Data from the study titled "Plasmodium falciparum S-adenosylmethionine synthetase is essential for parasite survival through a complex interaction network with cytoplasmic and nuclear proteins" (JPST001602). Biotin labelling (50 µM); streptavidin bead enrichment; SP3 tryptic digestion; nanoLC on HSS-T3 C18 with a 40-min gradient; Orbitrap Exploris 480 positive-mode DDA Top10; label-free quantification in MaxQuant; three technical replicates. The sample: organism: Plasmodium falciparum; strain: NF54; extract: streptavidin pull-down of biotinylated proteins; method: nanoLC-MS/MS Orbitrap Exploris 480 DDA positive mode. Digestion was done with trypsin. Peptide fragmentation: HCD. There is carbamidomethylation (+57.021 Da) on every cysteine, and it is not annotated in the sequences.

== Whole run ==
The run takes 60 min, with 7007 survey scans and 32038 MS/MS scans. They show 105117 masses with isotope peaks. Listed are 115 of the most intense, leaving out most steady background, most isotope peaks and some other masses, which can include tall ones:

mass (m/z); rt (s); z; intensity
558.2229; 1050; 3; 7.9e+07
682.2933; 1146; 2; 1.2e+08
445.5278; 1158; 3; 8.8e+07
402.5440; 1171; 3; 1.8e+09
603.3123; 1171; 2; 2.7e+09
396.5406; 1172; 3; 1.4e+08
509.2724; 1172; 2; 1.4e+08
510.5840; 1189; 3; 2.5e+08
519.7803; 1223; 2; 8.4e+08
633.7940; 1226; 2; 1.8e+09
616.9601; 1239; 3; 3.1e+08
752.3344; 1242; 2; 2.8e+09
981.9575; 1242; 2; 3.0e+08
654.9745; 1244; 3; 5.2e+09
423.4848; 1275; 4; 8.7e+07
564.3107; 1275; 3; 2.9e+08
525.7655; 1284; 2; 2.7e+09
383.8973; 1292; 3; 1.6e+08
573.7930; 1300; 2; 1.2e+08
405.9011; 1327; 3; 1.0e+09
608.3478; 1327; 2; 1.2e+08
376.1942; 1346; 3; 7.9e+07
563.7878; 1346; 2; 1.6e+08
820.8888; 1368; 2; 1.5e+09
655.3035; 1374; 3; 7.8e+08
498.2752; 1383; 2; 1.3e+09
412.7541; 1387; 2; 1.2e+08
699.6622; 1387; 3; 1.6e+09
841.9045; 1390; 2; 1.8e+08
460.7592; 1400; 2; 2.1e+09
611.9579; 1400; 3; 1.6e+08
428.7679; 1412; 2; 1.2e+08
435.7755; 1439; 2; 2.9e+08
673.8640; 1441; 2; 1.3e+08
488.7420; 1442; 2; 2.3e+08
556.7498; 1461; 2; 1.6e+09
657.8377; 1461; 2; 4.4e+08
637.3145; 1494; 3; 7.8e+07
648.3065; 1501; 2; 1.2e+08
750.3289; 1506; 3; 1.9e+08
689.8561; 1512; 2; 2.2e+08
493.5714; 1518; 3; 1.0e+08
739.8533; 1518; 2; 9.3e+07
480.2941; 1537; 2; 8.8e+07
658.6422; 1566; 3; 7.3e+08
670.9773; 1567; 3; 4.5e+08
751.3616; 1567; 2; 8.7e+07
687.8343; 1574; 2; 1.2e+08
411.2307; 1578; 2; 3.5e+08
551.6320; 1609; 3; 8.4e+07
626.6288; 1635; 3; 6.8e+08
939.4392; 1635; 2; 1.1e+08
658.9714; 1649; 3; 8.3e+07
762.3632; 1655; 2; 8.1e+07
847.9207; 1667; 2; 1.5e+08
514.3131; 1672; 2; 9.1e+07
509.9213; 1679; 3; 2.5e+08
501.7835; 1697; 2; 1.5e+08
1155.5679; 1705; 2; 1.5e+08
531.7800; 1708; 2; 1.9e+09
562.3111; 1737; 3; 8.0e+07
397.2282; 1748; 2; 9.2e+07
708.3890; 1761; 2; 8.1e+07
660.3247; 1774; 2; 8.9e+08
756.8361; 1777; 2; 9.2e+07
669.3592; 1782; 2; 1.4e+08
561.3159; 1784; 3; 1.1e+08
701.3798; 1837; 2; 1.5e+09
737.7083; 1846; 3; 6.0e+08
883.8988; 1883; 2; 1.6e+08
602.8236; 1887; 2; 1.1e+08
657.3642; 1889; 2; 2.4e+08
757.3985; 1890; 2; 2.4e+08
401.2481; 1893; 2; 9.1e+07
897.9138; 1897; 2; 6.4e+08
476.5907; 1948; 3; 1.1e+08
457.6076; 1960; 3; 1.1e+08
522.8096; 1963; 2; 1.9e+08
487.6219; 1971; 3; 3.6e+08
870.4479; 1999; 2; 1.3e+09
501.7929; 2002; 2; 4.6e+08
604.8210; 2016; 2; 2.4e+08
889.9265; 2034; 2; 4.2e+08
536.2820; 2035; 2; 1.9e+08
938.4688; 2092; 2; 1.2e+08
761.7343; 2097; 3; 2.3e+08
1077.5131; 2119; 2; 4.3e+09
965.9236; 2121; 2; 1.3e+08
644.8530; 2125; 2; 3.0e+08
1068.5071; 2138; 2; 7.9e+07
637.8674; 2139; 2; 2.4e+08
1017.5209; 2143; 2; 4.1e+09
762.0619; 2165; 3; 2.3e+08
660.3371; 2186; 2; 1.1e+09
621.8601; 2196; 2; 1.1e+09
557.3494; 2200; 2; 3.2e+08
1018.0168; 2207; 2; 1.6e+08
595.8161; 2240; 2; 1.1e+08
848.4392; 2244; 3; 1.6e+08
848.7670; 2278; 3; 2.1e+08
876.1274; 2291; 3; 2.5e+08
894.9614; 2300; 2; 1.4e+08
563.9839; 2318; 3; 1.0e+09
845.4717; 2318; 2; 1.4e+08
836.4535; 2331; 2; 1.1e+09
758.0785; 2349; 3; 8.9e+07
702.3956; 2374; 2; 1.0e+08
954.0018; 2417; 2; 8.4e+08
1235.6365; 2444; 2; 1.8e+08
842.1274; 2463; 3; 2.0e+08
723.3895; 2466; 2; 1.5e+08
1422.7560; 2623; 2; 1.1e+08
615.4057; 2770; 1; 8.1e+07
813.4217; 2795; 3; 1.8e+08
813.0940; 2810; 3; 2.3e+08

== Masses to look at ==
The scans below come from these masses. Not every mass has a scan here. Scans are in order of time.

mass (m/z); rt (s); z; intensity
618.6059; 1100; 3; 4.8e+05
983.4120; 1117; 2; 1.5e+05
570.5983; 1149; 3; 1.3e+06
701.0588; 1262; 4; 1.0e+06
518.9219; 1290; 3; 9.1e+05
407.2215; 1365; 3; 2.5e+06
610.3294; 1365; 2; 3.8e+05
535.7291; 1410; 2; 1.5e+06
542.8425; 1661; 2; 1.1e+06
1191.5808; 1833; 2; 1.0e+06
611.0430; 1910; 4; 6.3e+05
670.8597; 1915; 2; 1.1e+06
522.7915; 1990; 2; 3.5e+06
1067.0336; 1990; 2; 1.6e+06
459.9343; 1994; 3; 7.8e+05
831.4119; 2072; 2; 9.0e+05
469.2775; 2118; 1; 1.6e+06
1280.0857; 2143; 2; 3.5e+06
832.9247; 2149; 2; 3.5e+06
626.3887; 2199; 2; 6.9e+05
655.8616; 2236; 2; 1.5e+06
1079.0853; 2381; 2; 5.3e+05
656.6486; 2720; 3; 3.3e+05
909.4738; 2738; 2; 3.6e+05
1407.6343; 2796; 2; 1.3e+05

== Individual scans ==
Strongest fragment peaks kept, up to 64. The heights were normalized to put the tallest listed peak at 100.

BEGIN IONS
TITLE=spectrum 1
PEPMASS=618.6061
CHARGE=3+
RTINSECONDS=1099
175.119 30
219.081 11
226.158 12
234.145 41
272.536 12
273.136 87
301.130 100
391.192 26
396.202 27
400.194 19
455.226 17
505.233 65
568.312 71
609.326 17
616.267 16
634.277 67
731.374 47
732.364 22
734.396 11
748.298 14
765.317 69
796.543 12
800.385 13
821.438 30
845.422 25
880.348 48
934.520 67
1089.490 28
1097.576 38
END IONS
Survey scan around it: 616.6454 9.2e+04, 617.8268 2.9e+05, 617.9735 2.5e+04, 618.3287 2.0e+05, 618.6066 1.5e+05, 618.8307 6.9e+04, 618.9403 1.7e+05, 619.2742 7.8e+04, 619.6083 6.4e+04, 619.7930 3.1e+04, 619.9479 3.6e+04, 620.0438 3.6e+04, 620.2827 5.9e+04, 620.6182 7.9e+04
Peak assignments:
175.119 y1
226.158 b2
391.192 y3
455.226 b4
505.233 y4
568.312 b5
616.267 y5-18
634.277 y5
731.374 b6
748.298 y6-17
765.317 y6
845.422 b7
880.348 y7
1089.490 b9
Shortlist:
  KPNDIYNEDMENSER [99%]

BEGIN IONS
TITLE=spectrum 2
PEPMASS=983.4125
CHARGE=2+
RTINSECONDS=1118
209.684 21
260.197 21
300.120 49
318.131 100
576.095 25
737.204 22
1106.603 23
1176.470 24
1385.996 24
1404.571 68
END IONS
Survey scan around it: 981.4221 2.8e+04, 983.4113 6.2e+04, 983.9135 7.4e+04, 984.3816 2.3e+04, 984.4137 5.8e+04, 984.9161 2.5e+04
Peak assignments:
260.197 y2
300.120 b3-18
318.131 b3
1176.470 y10
1404.571 y12
Shortlist:
  SETMINNDNNNDNDDIK [90%]

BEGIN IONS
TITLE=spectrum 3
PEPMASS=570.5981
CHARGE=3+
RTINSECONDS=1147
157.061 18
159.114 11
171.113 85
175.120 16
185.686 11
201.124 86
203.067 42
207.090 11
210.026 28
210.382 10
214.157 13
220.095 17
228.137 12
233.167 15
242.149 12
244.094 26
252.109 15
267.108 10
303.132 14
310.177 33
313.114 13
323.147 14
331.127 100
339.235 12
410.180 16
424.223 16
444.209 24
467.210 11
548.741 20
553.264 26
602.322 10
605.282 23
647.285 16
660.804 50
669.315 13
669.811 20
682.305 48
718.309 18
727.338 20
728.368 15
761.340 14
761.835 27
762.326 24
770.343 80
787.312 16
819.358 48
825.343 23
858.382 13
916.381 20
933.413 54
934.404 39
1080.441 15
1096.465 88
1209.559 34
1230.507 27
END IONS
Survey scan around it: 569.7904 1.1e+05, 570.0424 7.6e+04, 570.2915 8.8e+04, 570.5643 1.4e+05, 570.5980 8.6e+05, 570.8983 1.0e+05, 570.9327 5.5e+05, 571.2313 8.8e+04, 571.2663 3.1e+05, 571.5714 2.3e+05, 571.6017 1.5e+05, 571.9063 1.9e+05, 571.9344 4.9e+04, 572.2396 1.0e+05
Peak assignments:
171.113 b2
203.067 SD internal
214.157 QL-28 internal
242.149 QL internal
244.094 DQ internal
252.109 NH internal
267.108 HE internal
310.177 y2
313.114 SDQ-18 internal
331.127 SDQ internal
410.180 y6(2+)
424.223 y3
444.209 SDQL internal
467.210 y7(2+)
548.741 y8(2+)
553.264 y4
605.282 y9(2+)
660.804 y10-17(2+)
669.315 y10(2+)
669.811 y10(2+) 13C
682.305 y5
718.309 y11-17(2+)
761.340 y12-18(2+)
761.835 y12-17(2+)
770.343 y12(2+)
819.358 y6
916.381 y7-17
933.413 y7
1096.465 y8
1209.559 y9
Shortlist:
  AVSDQLYNHEENYK [99%]

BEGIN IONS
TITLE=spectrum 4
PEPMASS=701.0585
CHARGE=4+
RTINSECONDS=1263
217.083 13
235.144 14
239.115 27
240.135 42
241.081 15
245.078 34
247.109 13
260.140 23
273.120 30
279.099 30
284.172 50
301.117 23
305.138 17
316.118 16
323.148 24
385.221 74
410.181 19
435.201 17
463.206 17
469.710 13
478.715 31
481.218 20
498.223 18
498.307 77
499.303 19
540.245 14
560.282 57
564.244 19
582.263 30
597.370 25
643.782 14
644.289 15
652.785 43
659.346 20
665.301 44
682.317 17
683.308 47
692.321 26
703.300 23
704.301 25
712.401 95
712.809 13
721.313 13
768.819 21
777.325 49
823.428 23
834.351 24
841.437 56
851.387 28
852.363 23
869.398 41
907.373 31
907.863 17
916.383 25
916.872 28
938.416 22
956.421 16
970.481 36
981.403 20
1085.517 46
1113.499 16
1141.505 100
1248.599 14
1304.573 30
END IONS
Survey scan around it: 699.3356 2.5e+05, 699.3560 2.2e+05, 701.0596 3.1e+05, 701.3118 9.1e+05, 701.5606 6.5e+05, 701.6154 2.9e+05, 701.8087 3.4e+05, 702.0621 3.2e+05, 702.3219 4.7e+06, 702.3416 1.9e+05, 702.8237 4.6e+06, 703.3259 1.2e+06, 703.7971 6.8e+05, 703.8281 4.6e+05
Peak assignments:
217.083 DE-28 internal
239.115 TH internal
240.135 b2-18
245.078 DE internal
279.099 YD internal
284.172 y2
301.117 NDA internal
316.118 EEG internal
385.221 y3
498.307 y4
540.245 b5-18
597.370 y5
703.300 b6-18
704.301 b6-17
712.401 y6
712.809 b12(2+)
721.313 b6
768.819 b13-17(2+)
777.325 b13(2+)
823.428 y7-18
834.351 b7-18
841.437 y7
852.363 b7
907.373 b15-18(2+)
907.863 b15-17(2+)
916.383 b15(2+)
970.481 y8
1085.517 y9
1113.499 y18-18(2+)
1248.599 y10
Shortlist:
  EKNDAYMKEEGEEYDEEDVITHK [99%]

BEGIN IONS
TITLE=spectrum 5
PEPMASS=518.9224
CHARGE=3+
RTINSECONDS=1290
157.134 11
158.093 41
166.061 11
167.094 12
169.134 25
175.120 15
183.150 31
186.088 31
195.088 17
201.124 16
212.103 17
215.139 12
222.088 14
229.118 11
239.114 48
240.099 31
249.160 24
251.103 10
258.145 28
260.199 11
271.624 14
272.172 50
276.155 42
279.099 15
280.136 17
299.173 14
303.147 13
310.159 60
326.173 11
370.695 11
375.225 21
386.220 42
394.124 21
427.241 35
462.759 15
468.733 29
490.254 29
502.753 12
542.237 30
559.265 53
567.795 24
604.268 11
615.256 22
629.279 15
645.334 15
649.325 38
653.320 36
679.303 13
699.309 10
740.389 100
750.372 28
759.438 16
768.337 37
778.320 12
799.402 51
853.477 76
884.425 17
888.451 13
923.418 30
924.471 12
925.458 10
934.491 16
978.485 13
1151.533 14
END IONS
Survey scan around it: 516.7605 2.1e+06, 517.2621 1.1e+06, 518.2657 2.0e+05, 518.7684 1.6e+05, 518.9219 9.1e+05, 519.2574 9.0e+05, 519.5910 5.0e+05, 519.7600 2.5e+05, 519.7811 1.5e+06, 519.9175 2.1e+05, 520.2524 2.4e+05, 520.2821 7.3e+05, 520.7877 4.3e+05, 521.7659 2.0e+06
Peak assignments:
240.099 b2-18
258.145 y2-18
276.155 y2
280.136 b4-18(2+)
326.173 PID internal
375.225 y3
394.124 DYD internal
490.254 y4
559.265 b4-18
567.795 y9(2+)
604.268 PIDYD internal
649.325 y10(2+)
653.320 y5
768.337 y6
884.425 b7-18
978.485 y8
Shortlist:
  EQYRPIDYDVEK [99%]

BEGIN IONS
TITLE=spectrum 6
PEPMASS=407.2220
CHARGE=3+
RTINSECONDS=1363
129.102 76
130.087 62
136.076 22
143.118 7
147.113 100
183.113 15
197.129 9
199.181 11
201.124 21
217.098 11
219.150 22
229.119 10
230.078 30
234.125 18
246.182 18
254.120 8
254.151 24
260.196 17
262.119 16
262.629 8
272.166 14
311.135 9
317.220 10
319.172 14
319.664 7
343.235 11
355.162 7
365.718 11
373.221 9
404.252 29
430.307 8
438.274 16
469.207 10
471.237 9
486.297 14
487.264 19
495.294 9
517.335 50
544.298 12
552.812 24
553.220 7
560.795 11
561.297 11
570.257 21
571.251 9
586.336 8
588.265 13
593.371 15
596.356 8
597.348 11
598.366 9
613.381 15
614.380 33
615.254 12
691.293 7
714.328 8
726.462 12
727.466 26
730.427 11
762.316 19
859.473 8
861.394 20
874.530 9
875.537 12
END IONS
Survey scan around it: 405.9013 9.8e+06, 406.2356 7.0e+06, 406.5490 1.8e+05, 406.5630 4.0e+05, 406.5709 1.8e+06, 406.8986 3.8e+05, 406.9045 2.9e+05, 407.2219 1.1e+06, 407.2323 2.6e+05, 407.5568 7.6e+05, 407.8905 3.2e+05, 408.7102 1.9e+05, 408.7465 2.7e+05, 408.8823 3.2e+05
Peak assignments:
129.102 y1-18
130.087 y1-17
136.076 imm. Y
147.113 y1
219.150 a2
260.196 y2
365.718 y6(2+)
430.307 y4
471.237 HYAV internal
487.264 y8(2+)
560.795 y9(2+)
561.297 y9(2+) 13C
593.371 y5
730.427 y6
859.473 y7
861.394 b7
Shortlist:
  VFNEHYAVIK [99%]

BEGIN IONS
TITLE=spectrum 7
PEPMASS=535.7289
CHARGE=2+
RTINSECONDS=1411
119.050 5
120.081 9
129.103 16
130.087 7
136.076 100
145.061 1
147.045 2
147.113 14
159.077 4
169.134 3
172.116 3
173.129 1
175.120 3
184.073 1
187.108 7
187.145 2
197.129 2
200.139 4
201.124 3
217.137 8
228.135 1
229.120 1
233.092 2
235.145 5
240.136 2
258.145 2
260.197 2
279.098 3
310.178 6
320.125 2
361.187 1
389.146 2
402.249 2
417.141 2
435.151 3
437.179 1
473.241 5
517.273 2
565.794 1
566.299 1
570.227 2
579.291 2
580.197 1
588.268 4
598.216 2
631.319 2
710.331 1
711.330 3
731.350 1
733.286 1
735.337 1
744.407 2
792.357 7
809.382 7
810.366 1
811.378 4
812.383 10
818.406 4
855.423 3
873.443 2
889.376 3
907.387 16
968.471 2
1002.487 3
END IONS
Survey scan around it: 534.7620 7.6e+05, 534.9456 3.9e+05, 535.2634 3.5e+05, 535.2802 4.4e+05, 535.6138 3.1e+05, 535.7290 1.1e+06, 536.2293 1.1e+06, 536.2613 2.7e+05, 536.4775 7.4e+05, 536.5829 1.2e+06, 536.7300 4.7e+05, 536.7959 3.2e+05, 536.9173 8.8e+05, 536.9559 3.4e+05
Peak assignments:
129.103 y1-18
130.087 y1-17
136.076 imm. Y
147.113 y1
201.124 DL-28 internal
229.120 DL internal
279.098 b2
389.146 DLC internal
792.357 y6
889.376 y7-18
907.387 y7
Shortlist:
  YDLCEENK [80%]
  another sequence or form [20%]
Likely also present: MIVEKEELNDLNR [z=3] - y1 175.120, y3 402.249, b4 473.241, y4 517.273, y5 631.319, y7 873.443, y8 1002.487

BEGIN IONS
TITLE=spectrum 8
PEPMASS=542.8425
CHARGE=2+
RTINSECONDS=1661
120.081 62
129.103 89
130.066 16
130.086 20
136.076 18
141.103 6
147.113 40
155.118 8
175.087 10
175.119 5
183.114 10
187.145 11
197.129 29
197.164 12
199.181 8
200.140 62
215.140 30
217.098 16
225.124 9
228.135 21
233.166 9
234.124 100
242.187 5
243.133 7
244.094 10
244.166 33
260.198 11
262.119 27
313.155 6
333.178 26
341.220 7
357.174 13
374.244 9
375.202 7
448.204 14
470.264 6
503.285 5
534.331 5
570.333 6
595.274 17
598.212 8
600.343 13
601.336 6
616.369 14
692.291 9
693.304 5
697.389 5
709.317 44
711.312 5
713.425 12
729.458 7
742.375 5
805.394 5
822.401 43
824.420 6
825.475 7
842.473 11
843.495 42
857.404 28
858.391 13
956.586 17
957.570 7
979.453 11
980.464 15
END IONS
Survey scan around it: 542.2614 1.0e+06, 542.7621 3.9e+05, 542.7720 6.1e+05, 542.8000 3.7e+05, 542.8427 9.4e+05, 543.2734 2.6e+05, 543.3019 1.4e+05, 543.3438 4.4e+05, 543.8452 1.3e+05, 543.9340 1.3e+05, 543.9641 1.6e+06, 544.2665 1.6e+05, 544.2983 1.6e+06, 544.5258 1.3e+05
Peak assignments:
129.103 y1-18
130.086 y1-17
147.113 y1
242.187 b2
260.198 y2
374.244 y3
503.285 y4
534.331 precursor-17(2+)
616.369 y5
729.458 y6
825.475 b7
843.495 y7
956.586 y8
Shortlist:
  KINILENLK [90%]
  KLINLENIK [5%]
More than one peptide fits the precursor and some of the fragments.

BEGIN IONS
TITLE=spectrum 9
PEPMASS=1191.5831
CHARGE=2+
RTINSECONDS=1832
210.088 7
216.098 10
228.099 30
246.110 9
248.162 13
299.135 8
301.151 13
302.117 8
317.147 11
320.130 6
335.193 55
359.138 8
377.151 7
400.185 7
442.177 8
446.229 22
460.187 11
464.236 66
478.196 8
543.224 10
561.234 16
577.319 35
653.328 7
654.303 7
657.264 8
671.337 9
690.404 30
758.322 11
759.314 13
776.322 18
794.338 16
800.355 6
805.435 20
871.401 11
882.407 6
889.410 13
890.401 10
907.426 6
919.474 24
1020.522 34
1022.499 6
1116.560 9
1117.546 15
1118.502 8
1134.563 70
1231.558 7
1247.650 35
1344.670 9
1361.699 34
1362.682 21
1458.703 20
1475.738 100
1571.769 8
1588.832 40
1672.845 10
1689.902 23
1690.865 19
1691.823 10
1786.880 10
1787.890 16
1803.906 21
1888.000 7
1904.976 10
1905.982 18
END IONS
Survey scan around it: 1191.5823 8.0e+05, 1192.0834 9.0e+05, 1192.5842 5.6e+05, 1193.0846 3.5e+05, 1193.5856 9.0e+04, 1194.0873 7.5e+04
Peak assignments:
216.098 TN internal
228.099 b3-18
246.110 b3
248.162 y2
299.135 TTN-18 internal
302.117 SMT-18 internal
317.147 TTN internal
320.130 SMT internal
335.193 y3
359.138 b4-18
377.151 b4
446.229 y4-18
460.187 b5-18
464.236 y4
478.196 b5
561.234 b6-18
577.319 y5
690.404 y6
776.322 b8-18
794.338 b8
805.435 y7
889.410 b9-18
890.401 b9-17
907.426 b9
919.474 y8
1020.522 y9
1116.560 y10-18
1117.546 y10-17
1134.563 y10
1231.558 b12-17
1247.650 y11
1344.670 y12-17
1361.699 y12
1458.703 y13-17
1475.738 y13
1588.832 y14
1672.845 y15-17
1786.880 y16-17
1787.890 y16-17 13C
1803.906 y16
1904.976 y17
1905.982 y17 13C
Shortlist:
  ASSMTTNTINNLNTNDLIESTK [99%]

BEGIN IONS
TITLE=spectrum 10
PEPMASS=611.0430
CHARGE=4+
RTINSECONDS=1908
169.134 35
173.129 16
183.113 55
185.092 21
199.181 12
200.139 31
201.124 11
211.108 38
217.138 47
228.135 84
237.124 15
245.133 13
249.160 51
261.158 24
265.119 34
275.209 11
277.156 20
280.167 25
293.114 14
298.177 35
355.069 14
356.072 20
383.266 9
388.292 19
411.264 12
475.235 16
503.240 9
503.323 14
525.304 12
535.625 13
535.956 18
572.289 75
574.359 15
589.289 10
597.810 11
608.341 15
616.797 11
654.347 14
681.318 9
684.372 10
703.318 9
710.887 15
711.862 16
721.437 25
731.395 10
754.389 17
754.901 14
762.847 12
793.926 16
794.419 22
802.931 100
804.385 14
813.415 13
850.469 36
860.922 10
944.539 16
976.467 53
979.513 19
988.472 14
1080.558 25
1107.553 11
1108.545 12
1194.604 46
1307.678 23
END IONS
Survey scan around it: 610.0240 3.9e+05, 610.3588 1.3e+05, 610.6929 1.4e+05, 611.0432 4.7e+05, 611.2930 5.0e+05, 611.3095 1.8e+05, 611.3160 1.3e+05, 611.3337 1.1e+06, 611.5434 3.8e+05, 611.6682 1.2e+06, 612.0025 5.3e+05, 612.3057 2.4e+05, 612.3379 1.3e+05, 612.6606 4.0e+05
Peak assignments:
200.139 y2-18
201.124 y2-17
265.119 a2
293.114 b2
475.235 y4
572.289 y5
703.318 y6
762.847 b12(2+)
804.385 y7
860.922 b14-18(2+)
Shortlist:
  YEDTQHILCHLNITMPPCAK [90%]

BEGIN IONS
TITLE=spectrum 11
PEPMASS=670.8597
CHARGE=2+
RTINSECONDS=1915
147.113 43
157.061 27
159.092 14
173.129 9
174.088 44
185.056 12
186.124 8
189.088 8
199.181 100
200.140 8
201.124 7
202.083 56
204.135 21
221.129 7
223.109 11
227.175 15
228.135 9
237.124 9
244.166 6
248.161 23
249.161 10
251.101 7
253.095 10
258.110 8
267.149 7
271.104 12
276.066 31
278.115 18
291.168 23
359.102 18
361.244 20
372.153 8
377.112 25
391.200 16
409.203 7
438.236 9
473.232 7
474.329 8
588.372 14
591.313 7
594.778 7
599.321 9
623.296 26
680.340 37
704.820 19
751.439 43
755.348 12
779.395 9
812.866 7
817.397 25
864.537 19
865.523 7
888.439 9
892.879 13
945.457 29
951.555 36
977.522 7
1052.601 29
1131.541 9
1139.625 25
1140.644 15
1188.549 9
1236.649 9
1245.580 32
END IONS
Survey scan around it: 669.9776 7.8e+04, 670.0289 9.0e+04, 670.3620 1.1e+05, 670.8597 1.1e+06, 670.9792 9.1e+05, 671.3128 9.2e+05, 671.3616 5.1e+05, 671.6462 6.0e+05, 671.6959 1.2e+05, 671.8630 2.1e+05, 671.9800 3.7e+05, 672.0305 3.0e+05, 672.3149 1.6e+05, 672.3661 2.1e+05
Peak assignments:
147.113 y1
174.088 a2
185.056 b2-17
202.083 b2
248.161 y2
271.104 b3-18
361.244 y3
372.153 b4-18
391.200 LYN internal
474.329 y4
588.372 y5
751.439 y6
951.555 y8
1052.601 y9
1139.625 y10
Shortlist:
  NSSTSLYNILTK [99%]
Likely also present: IICDTYGGWGAHGGGAFSGK [z=3] - y2 204.135, b2 227.175, y3 291.168, y4 438.236, y8 680.340, y9 817.397, y10 888.439, y11 945.457, y12 1131.541, y13 1188.549, y14 1245.580

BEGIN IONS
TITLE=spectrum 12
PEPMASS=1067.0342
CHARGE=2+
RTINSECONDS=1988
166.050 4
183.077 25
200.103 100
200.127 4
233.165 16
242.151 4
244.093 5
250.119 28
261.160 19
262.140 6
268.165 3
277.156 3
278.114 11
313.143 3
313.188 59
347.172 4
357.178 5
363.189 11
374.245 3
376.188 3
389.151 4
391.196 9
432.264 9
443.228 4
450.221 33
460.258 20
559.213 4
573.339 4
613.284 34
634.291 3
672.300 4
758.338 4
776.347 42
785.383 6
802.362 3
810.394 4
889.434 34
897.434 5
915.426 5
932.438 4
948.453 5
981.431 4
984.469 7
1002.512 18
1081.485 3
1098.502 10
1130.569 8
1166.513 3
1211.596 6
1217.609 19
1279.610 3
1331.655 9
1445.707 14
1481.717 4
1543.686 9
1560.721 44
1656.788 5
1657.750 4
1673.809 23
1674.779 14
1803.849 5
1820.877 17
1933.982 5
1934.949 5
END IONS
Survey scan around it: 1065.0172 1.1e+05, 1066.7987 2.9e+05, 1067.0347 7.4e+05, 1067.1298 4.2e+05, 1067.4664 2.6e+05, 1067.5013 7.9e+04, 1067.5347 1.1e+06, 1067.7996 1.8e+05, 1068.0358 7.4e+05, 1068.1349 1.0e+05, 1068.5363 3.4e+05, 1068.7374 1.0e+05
Peak assignments:
183.077 b2-17
200.103 b2
233.165 IF-28 internal
242.151 QI internal
261.160 IF internal
262.140 y2
277.156 LY internal
313.188 b3
363.189 y3
374.245 IFI internal
376.188 FID internal
432.264 a4
443.228 b4-17
450.221 y4
460.258 b4
573.339 b5
613.284 y5
758.338 y6-18
776.347 y6
785.383 b7-17
889.434 y7
1002.512 y8
1130.569 y9
1217.609 y10
1331.655 y11
1445.707 y12
1543.686 y13-17
1560.721 y13
1656.788 y14-17
1673.809 y14
1803.849 y15-17
1820.877 y15
Shortlist:
  AQIFIDNNSQILYYSTDK [99%]

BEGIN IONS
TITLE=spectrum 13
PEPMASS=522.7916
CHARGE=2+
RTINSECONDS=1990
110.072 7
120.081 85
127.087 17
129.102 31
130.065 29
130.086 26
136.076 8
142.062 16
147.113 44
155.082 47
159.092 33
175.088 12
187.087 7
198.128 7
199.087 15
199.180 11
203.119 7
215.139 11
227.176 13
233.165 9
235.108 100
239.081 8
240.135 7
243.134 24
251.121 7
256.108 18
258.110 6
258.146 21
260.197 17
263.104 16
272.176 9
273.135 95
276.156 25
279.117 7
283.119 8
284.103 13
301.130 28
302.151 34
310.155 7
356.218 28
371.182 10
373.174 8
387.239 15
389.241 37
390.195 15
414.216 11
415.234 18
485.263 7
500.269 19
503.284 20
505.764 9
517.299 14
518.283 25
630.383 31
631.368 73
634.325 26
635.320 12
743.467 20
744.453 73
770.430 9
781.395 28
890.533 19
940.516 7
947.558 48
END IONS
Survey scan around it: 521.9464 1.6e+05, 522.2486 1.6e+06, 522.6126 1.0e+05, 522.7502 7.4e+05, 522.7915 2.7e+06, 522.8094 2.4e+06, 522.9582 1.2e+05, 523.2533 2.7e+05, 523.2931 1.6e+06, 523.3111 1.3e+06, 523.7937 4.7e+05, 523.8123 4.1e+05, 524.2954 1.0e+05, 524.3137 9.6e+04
Peak assignments:
129.102 y1-18
130.086 y1-17
147.113 y1
159.092 imm. W
258.146 y2-18
273.135 a2
276.156 y2
283.119 b2-18
284.103 b2-17
301.130 b2
356.218 IIE internal
389.241 y3
414.216 b3
485.263 IEIE internal
500.269 y4-18
518.283 y4
631.368 y5
744.453 y6
Shortlist:
  NWIIEIEK [99%]

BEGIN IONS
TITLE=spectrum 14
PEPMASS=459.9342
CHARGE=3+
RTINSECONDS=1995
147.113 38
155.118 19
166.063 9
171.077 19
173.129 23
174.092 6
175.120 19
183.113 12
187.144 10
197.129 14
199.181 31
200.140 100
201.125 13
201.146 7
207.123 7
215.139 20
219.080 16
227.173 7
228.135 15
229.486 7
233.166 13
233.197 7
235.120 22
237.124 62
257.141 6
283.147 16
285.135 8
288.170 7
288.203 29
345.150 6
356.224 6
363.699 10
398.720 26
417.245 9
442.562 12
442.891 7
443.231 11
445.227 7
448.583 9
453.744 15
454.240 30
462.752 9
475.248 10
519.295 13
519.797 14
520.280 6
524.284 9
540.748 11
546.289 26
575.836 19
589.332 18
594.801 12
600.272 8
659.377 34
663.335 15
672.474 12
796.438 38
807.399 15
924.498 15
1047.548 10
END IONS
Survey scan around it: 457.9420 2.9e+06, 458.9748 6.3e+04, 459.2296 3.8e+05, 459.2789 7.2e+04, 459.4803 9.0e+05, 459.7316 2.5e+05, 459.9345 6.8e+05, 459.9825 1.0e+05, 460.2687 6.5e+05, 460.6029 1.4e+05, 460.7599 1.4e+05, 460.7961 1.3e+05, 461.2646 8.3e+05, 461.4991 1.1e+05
Peak assignments:
175.120 y1
200.140 a2
228.135 b2
288.203 y2
398.720 y6(2+)
417.245 y3
453.744 y7-18(2+)
454.240 y7-17(2+)
462.752 y7(2+)
519.295 y8(2+)
519.797 y8(2+) 13C
546.289 y4
575.836 y9(2+)
659.377 y5
796.438 y6
924.498 y7
Shortlist:
  NILLQHLEELR [99%]

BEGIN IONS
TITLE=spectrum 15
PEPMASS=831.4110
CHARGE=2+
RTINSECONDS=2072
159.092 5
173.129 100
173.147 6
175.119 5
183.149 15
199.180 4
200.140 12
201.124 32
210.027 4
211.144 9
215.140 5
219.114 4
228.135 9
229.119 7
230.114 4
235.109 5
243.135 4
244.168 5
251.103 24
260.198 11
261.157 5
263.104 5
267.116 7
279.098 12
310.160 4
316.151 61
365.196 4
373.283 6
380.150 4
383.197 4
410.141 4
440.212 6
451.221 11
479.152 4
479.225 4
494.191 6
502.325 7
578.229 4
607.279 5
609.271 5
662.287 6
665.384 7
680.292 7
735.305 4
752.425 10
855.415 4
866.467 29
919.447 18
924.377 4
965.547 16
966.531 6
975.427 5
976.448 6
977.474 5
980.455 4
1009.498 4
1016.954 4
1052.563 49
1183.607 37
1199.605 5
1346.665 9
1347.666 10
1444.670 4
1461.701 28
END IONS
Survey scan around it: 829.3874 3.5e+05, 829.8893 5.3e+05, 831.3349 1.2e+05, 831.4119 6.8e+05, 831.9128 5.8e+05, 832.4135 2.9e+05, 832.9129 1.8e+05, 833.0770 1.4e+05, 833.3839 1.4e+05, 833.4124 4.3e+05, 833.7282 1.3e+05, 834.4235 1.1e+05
Peak assignments:
173.129 a2
201.124 b2
215.140 EI-28 internal
229.119 ID internal
243.135 EI internal
251.103 SY internal
260.198 y2
279.098 DY internal
316.151 b3
373.283 y3
410.141 DYM internal
494.191 NSYE internal
502.325 y4
665.384 y5
752.425 y6
866.467 y7
965.547 y8
1052.563 y9
1183.607 y10
1346.665 y11
1347.666 y11 13C
1444.670 y12-17
1461.701 y12
Shortlist:
  SIDYMSVNSYEILK [99%]

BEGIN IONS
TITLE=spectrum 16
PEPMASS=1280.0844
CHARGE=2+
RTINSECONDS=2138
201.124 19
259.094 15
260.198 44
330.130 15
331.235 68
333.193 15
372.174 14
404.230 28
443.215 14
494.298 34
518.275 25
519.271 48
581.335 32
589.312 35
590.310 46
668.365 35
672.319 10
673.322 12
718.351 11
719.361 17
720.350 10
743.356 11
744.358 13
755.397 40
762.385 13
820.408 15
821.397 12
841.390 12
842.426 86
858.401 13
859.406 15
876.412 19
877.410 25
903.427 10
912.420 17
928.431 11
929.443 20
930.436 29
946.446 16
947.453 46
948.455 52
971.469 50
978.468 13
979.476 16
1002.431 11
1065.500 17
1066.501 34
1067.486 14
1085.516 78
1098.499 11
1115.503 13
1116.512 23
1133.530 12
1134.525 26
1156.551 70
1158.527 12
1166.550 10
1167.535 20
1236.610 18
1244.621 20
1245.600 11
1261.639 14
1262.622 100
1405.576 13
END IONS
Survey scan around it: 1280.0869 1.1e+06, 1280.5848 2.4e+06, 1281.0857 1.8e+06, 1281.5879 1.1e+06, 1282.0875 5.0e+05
Peak assignments: none made
Shortlist: none found

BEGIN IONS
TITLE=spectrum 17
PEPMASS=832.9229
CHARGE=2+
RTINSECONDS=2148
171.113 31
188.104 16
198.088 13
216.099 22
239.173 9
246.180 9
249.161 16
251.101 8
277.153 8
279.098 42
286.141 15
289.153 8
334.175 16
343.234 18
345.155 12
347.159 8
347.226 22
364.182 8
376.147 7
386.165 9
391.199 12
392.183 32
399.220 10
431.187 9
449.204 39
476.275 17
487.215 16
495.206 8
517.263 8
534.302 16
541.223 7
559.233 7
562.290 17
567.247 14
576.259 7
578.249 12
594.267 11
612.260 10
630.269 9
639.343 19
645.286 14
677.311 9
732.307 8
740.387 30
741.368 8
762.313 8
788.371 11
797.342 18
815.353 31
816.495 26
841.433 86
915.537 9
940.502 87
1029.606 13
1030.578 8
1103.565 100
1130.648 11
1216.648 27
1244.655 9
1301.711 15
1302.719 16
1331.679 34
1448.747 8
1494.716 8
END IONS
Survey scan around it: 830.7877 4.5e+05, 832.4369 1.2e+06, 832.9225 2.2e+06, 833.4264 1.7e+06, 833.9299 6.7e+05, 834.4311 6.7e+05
Peak assignments:
171.113 b2
246.180 y2
249.161 LY-28 internal
251.101 YD-28 internal
277.153 LY internal
279.098 YD internal
334.175 b3
347.226 y3
392.183 LYD internal
431.187 b4-18
449.204 b4
476.275 y4
495.206 TTYE internal
562.290 b5
639.343 y5
740.387 y6
841.433 y7
940.502 y8
1103.565 y9
1216.648 y10
1331.679 y11
Shortlist:
  GLYDLYVTTYETVK [90%]

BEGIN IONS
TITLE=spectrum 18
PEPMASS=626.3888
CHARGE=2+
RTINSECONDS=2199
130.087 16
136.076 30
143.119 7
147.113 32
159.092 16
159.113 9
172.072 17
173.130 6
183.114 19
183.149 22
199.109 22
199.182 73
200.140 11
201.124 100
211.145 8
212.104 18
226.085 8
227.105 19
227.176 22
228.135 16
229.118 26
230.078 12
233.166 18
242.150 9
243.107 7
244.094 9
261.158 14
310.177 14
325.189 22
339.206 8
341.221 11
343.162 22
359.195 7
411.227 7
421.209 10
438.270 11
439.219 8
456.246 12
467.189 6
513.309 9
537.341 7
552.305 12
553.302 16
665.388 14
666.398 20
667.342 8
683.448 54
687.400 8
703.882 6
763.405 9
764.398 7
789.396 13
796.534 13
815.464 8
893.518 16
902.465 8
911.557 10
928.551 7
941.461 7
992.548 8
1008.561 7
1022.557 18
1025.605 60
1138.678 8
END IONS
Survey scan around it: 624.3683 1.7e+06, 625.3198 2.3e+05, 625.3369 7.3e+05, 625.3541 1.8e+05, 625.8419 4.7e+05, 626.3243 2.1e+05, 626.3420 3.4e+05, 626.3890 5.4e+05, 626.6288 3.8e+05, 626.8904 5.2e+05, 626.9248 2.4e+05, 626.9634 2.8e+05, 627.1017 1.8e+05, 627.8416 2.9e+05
Peak assignments:
130.087 y1-17
147.113 y1
199.182 a2
227.176 b2
325.189 LPN internal
341.221 b3
343.162 LND internal
438.270 LPNL internal
439.219 b4-17
456.246 b4
513.309 y9(2+)
537.341 PNLIV internal
552.305 b5-17
666.398 b6
683.448 y6
763.405 b7-17
796.534 y7
893.518 b8
911.557 y8
1008.561 y9-17
1025.605 y9
1138.678 y10
Shortlist:
  ILNDLPNLIVK [99%]

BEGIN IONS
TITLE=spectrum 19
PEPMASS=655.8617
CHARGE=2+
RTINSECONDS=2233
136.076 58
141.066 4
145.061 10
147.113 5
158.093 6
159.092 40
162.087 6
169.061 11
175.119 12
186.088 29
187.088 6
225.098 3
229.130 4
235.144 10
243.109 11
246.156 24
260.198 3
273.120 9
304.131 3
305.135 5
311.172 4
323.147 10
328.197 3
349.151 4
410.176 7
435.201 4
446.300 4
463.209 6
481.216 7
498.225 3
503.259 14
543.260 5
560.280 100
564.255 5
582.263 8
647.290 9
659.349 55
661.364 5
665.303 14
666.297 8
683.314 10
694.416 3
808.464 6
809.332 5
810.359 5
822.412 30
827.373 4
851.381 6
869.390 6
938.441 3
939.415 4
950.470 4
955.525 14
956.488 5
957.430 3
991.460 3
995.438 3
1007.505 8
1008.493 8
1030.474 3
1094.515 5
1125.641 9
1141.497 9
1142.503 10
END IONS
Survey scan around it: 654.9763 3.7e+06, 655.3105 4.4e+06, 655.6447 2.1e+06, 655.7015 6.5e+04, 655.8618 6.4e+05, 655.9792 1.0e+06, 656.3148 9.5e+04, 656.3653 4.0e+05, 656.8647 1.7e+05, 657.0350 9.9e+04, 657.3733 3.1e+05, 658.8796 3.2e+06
Peak assignments:
147.113 y1
158.093 a2
169.061 b2-17
186.088 b2
225.098 b3-18
243.109 b3
260.198 y2
446.300 y4
503.259 b5
694.416 y6
808.464 y7
955.525 y8
1125.641 y10
Shortlist:
  GQGIFNTFSVLK [99%]
Likely also present: NAHSATTWSGQYVGGAEAR [z=3] - y1 175.119, y2 246.156, b3 323.147, b4 410.176, b5 481.216, y6 560.280, b6 582.263, y7 659.349, b7 683.314, y8 822.412, b8 869.390, y9 950.470

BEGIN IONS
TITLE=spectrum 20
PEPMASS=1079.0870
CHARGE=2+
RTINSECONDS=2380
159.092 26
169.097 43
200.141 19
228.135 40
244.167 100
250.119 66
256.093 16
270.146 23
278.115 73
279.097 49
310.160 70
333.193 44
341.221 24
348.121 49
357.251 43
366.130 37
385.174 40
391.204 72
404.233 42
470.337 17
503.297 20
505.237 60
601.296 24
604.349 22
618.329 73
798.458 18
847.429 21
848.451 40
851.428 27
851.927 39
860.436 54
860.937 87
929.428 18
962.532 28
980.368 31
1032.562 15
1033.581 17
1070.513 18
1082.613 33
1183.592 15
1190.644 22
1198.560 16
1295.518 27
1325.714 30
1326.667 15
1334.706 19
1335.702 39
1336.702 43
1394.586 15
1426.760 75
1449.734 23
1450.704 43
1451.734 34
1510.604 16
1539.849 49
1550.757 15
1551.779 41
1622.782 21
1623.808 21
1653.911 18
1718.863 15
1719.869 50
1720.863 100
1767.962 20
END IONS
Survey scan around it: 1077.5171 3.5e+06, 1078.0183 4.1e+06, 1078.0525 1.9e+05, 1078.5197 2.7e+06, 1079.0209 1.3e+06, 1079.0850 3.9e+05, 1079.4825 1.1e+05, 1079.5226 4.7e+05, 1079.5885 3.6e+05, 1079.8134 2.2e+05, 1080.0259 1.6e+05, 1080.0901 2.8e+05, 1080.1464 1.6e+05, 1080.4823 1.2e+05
Peak assignments:
244.167 y2
250.119 a2
278.115 b2
341.221 LNI internal
357.251 y3
391.204 b3
470.337 y4
505.237 b4
601.296 b5-17
618.329 b5
1082.613 y10
1325.714 y12
1426.760 y13
1539.849 y14
Shortlist:
  NYLNIITNEGNINDVILPK [99%]
Likely also present: YDSAPATDGSGTALGWTVAWK [z=2] - b2 279.097, y2 333.193, b3 366.130, y3 404.233, y4 503.297, y5 604.349

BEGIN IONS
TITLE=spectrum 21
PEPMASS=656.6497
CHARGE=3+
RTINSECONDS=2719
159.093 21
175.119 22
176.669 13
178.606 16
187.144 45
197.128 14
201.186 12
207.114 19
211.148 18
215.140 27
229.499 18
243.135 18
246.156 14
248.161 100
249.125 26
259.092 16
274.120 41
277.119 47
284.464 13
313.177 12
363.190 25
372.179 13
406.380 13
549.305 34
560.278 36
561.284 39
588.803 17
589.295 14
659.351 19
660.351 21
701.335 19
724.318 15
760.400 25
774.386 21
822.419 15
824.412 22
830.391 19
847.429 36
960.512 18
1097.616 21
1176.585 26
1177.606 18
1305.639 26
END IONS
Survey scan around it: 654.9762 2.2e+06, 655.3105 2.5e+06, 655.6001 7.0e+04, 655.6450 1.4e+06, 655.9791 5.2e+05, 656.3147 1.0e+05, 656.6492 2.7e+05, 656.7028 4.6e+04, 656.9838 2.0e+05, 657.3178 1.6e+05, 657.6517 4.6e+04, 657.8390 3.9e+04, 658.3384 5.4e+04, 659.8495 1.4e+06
Peak assignments:
248.161 y2
274.120 b3-18
363.190 y3
372.179 EEL internal
588.803 y10(2+)
701.335 y12-17(2+)
760.400 y6
774.386 y13(2+)
830.391 y7-17
847.429 y7
960.512 y8
1176.585 y10
1305.639 y11
Shortlist:
  GSFEELESELSHFLDTK [99%]

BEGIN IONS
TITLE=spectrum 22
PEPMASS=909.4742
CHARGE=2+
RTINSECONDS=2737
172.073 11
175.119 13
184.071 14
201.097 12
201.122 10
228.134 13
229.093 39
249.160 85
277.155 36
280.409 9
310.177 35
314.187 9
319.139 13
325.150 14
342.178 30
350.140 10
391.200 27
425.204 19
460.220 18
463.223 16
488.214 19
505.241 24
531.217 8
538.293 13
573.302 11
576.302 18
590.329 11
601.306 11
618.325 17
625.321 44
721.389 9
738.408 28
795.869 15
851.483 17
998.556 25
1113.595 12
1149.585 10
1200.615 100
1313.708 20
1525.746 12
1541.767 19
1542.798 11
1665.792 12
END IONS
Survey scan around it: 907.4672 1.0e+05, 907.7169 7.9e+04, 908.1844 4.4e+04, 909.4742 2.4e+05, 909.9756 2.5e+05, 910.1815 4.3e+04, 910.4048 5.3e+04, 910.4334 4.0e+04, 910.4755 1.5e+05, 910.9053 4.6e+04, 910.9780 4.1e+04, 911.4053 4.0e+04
Peak assignments:
201.097 NN-28 internal
228.134 LN internal
229.093 NN internal
249.160 a2
277.155 b2
310.177 y2
342.178 LNN internal
391.200 b3
425.204 y3
463.223 ISDF internal
488.214 b4-17
505.241 b4
538.293 y4
590.329 a5
601.306 b5-17
618.325 b5
625.321 y5
721.389 y6-17
738.408 y6
851.483 y7
998.556 y8
1113.595 y9
1200.615 y10
1313.708 y11
1541.767 y13
Shortlist:
  YLNNISDFLLSLDYK [99%]

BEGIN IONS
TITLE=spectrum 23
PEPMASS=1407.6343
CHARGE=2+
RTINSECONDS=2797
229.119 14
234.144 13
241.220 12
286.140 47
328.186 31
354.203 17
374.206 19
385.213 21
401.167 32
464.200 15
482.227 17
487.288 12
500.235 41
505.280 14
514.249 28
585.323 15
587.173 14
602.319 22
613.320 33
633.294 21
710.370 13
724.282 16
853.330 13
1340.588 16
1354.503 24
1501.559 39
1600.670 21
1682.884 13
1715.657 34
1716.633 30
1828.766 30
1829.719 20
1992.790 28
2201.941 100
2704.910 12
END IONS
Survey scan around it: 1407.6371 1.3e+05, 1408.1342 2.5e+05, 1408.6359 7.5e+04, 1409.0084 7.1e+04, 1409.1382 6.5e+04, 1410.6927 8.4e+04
Peak assignments:
229.119 DL internal
234.144 y2
286.140 b3
328.186 DLV internal
374.206 PLY internal
385.213 b4
464.200 y4
482.227 b5-18
487.288 IPLY internal
500.235 b5
585.323 a6
602.319 PLYLD internal
613.320 b6
710.370 b7
724.282 y6
853.330 y7
1354.503 y11
1501.559 y12
1715.657 y14
1828.766 y15
2201.941 y18
Shortlist:
  GDLVDIPLYLDVFEENEEMEDDSK [99%]

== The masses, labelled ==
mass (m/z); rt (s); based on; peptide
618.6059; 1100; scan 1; KPNDIYNEDMENSER
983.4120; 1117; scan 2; SETMINNDNNNDNDDIK
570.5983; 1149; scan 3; AVSDQLYNHEENYK
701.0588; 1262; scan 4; EKNDAYMKEEGEEYDEEDVITHK
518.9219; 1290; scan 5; EQYRPIDYDVEK
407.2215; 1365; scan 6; VFNEHYAVIK
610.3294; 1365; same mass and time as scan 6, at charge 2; VFNEHYAVIK
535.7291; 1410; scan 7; YDLCEENK (uncertain)
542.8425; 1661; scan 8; KINILENLK
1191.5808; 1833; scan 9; ASSMTTNTINNLNTNDLIESTK
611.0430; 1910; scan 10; YEDTQHILCHLNITMPPCAK
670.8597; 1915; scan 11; NSSTSLYNILTK
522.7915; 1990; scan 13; NWIIEIEK
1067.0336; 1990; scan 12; AQIFIDNNSQILYYSTDK
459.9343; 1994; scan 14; NILLQHLEELR
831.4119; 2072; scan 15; SIDYMSVNSYEILK
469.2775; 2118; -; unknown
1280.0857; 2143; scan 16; unknown
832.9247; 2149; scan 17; GLYDLYVTTYETVK
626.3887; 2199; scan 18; ILNDLPNLIVK
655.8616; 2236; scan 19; GQGIFNTFSVLK
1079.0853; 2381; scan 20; NYLNIITNEGNINDVILPK
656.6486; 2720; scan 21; GSFEELESELSHFLDTK
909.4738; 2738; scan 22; YLNNISDFLLSLDYK
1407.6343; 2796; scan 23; GDLVDIPLYLDVFEENEEMEDDSK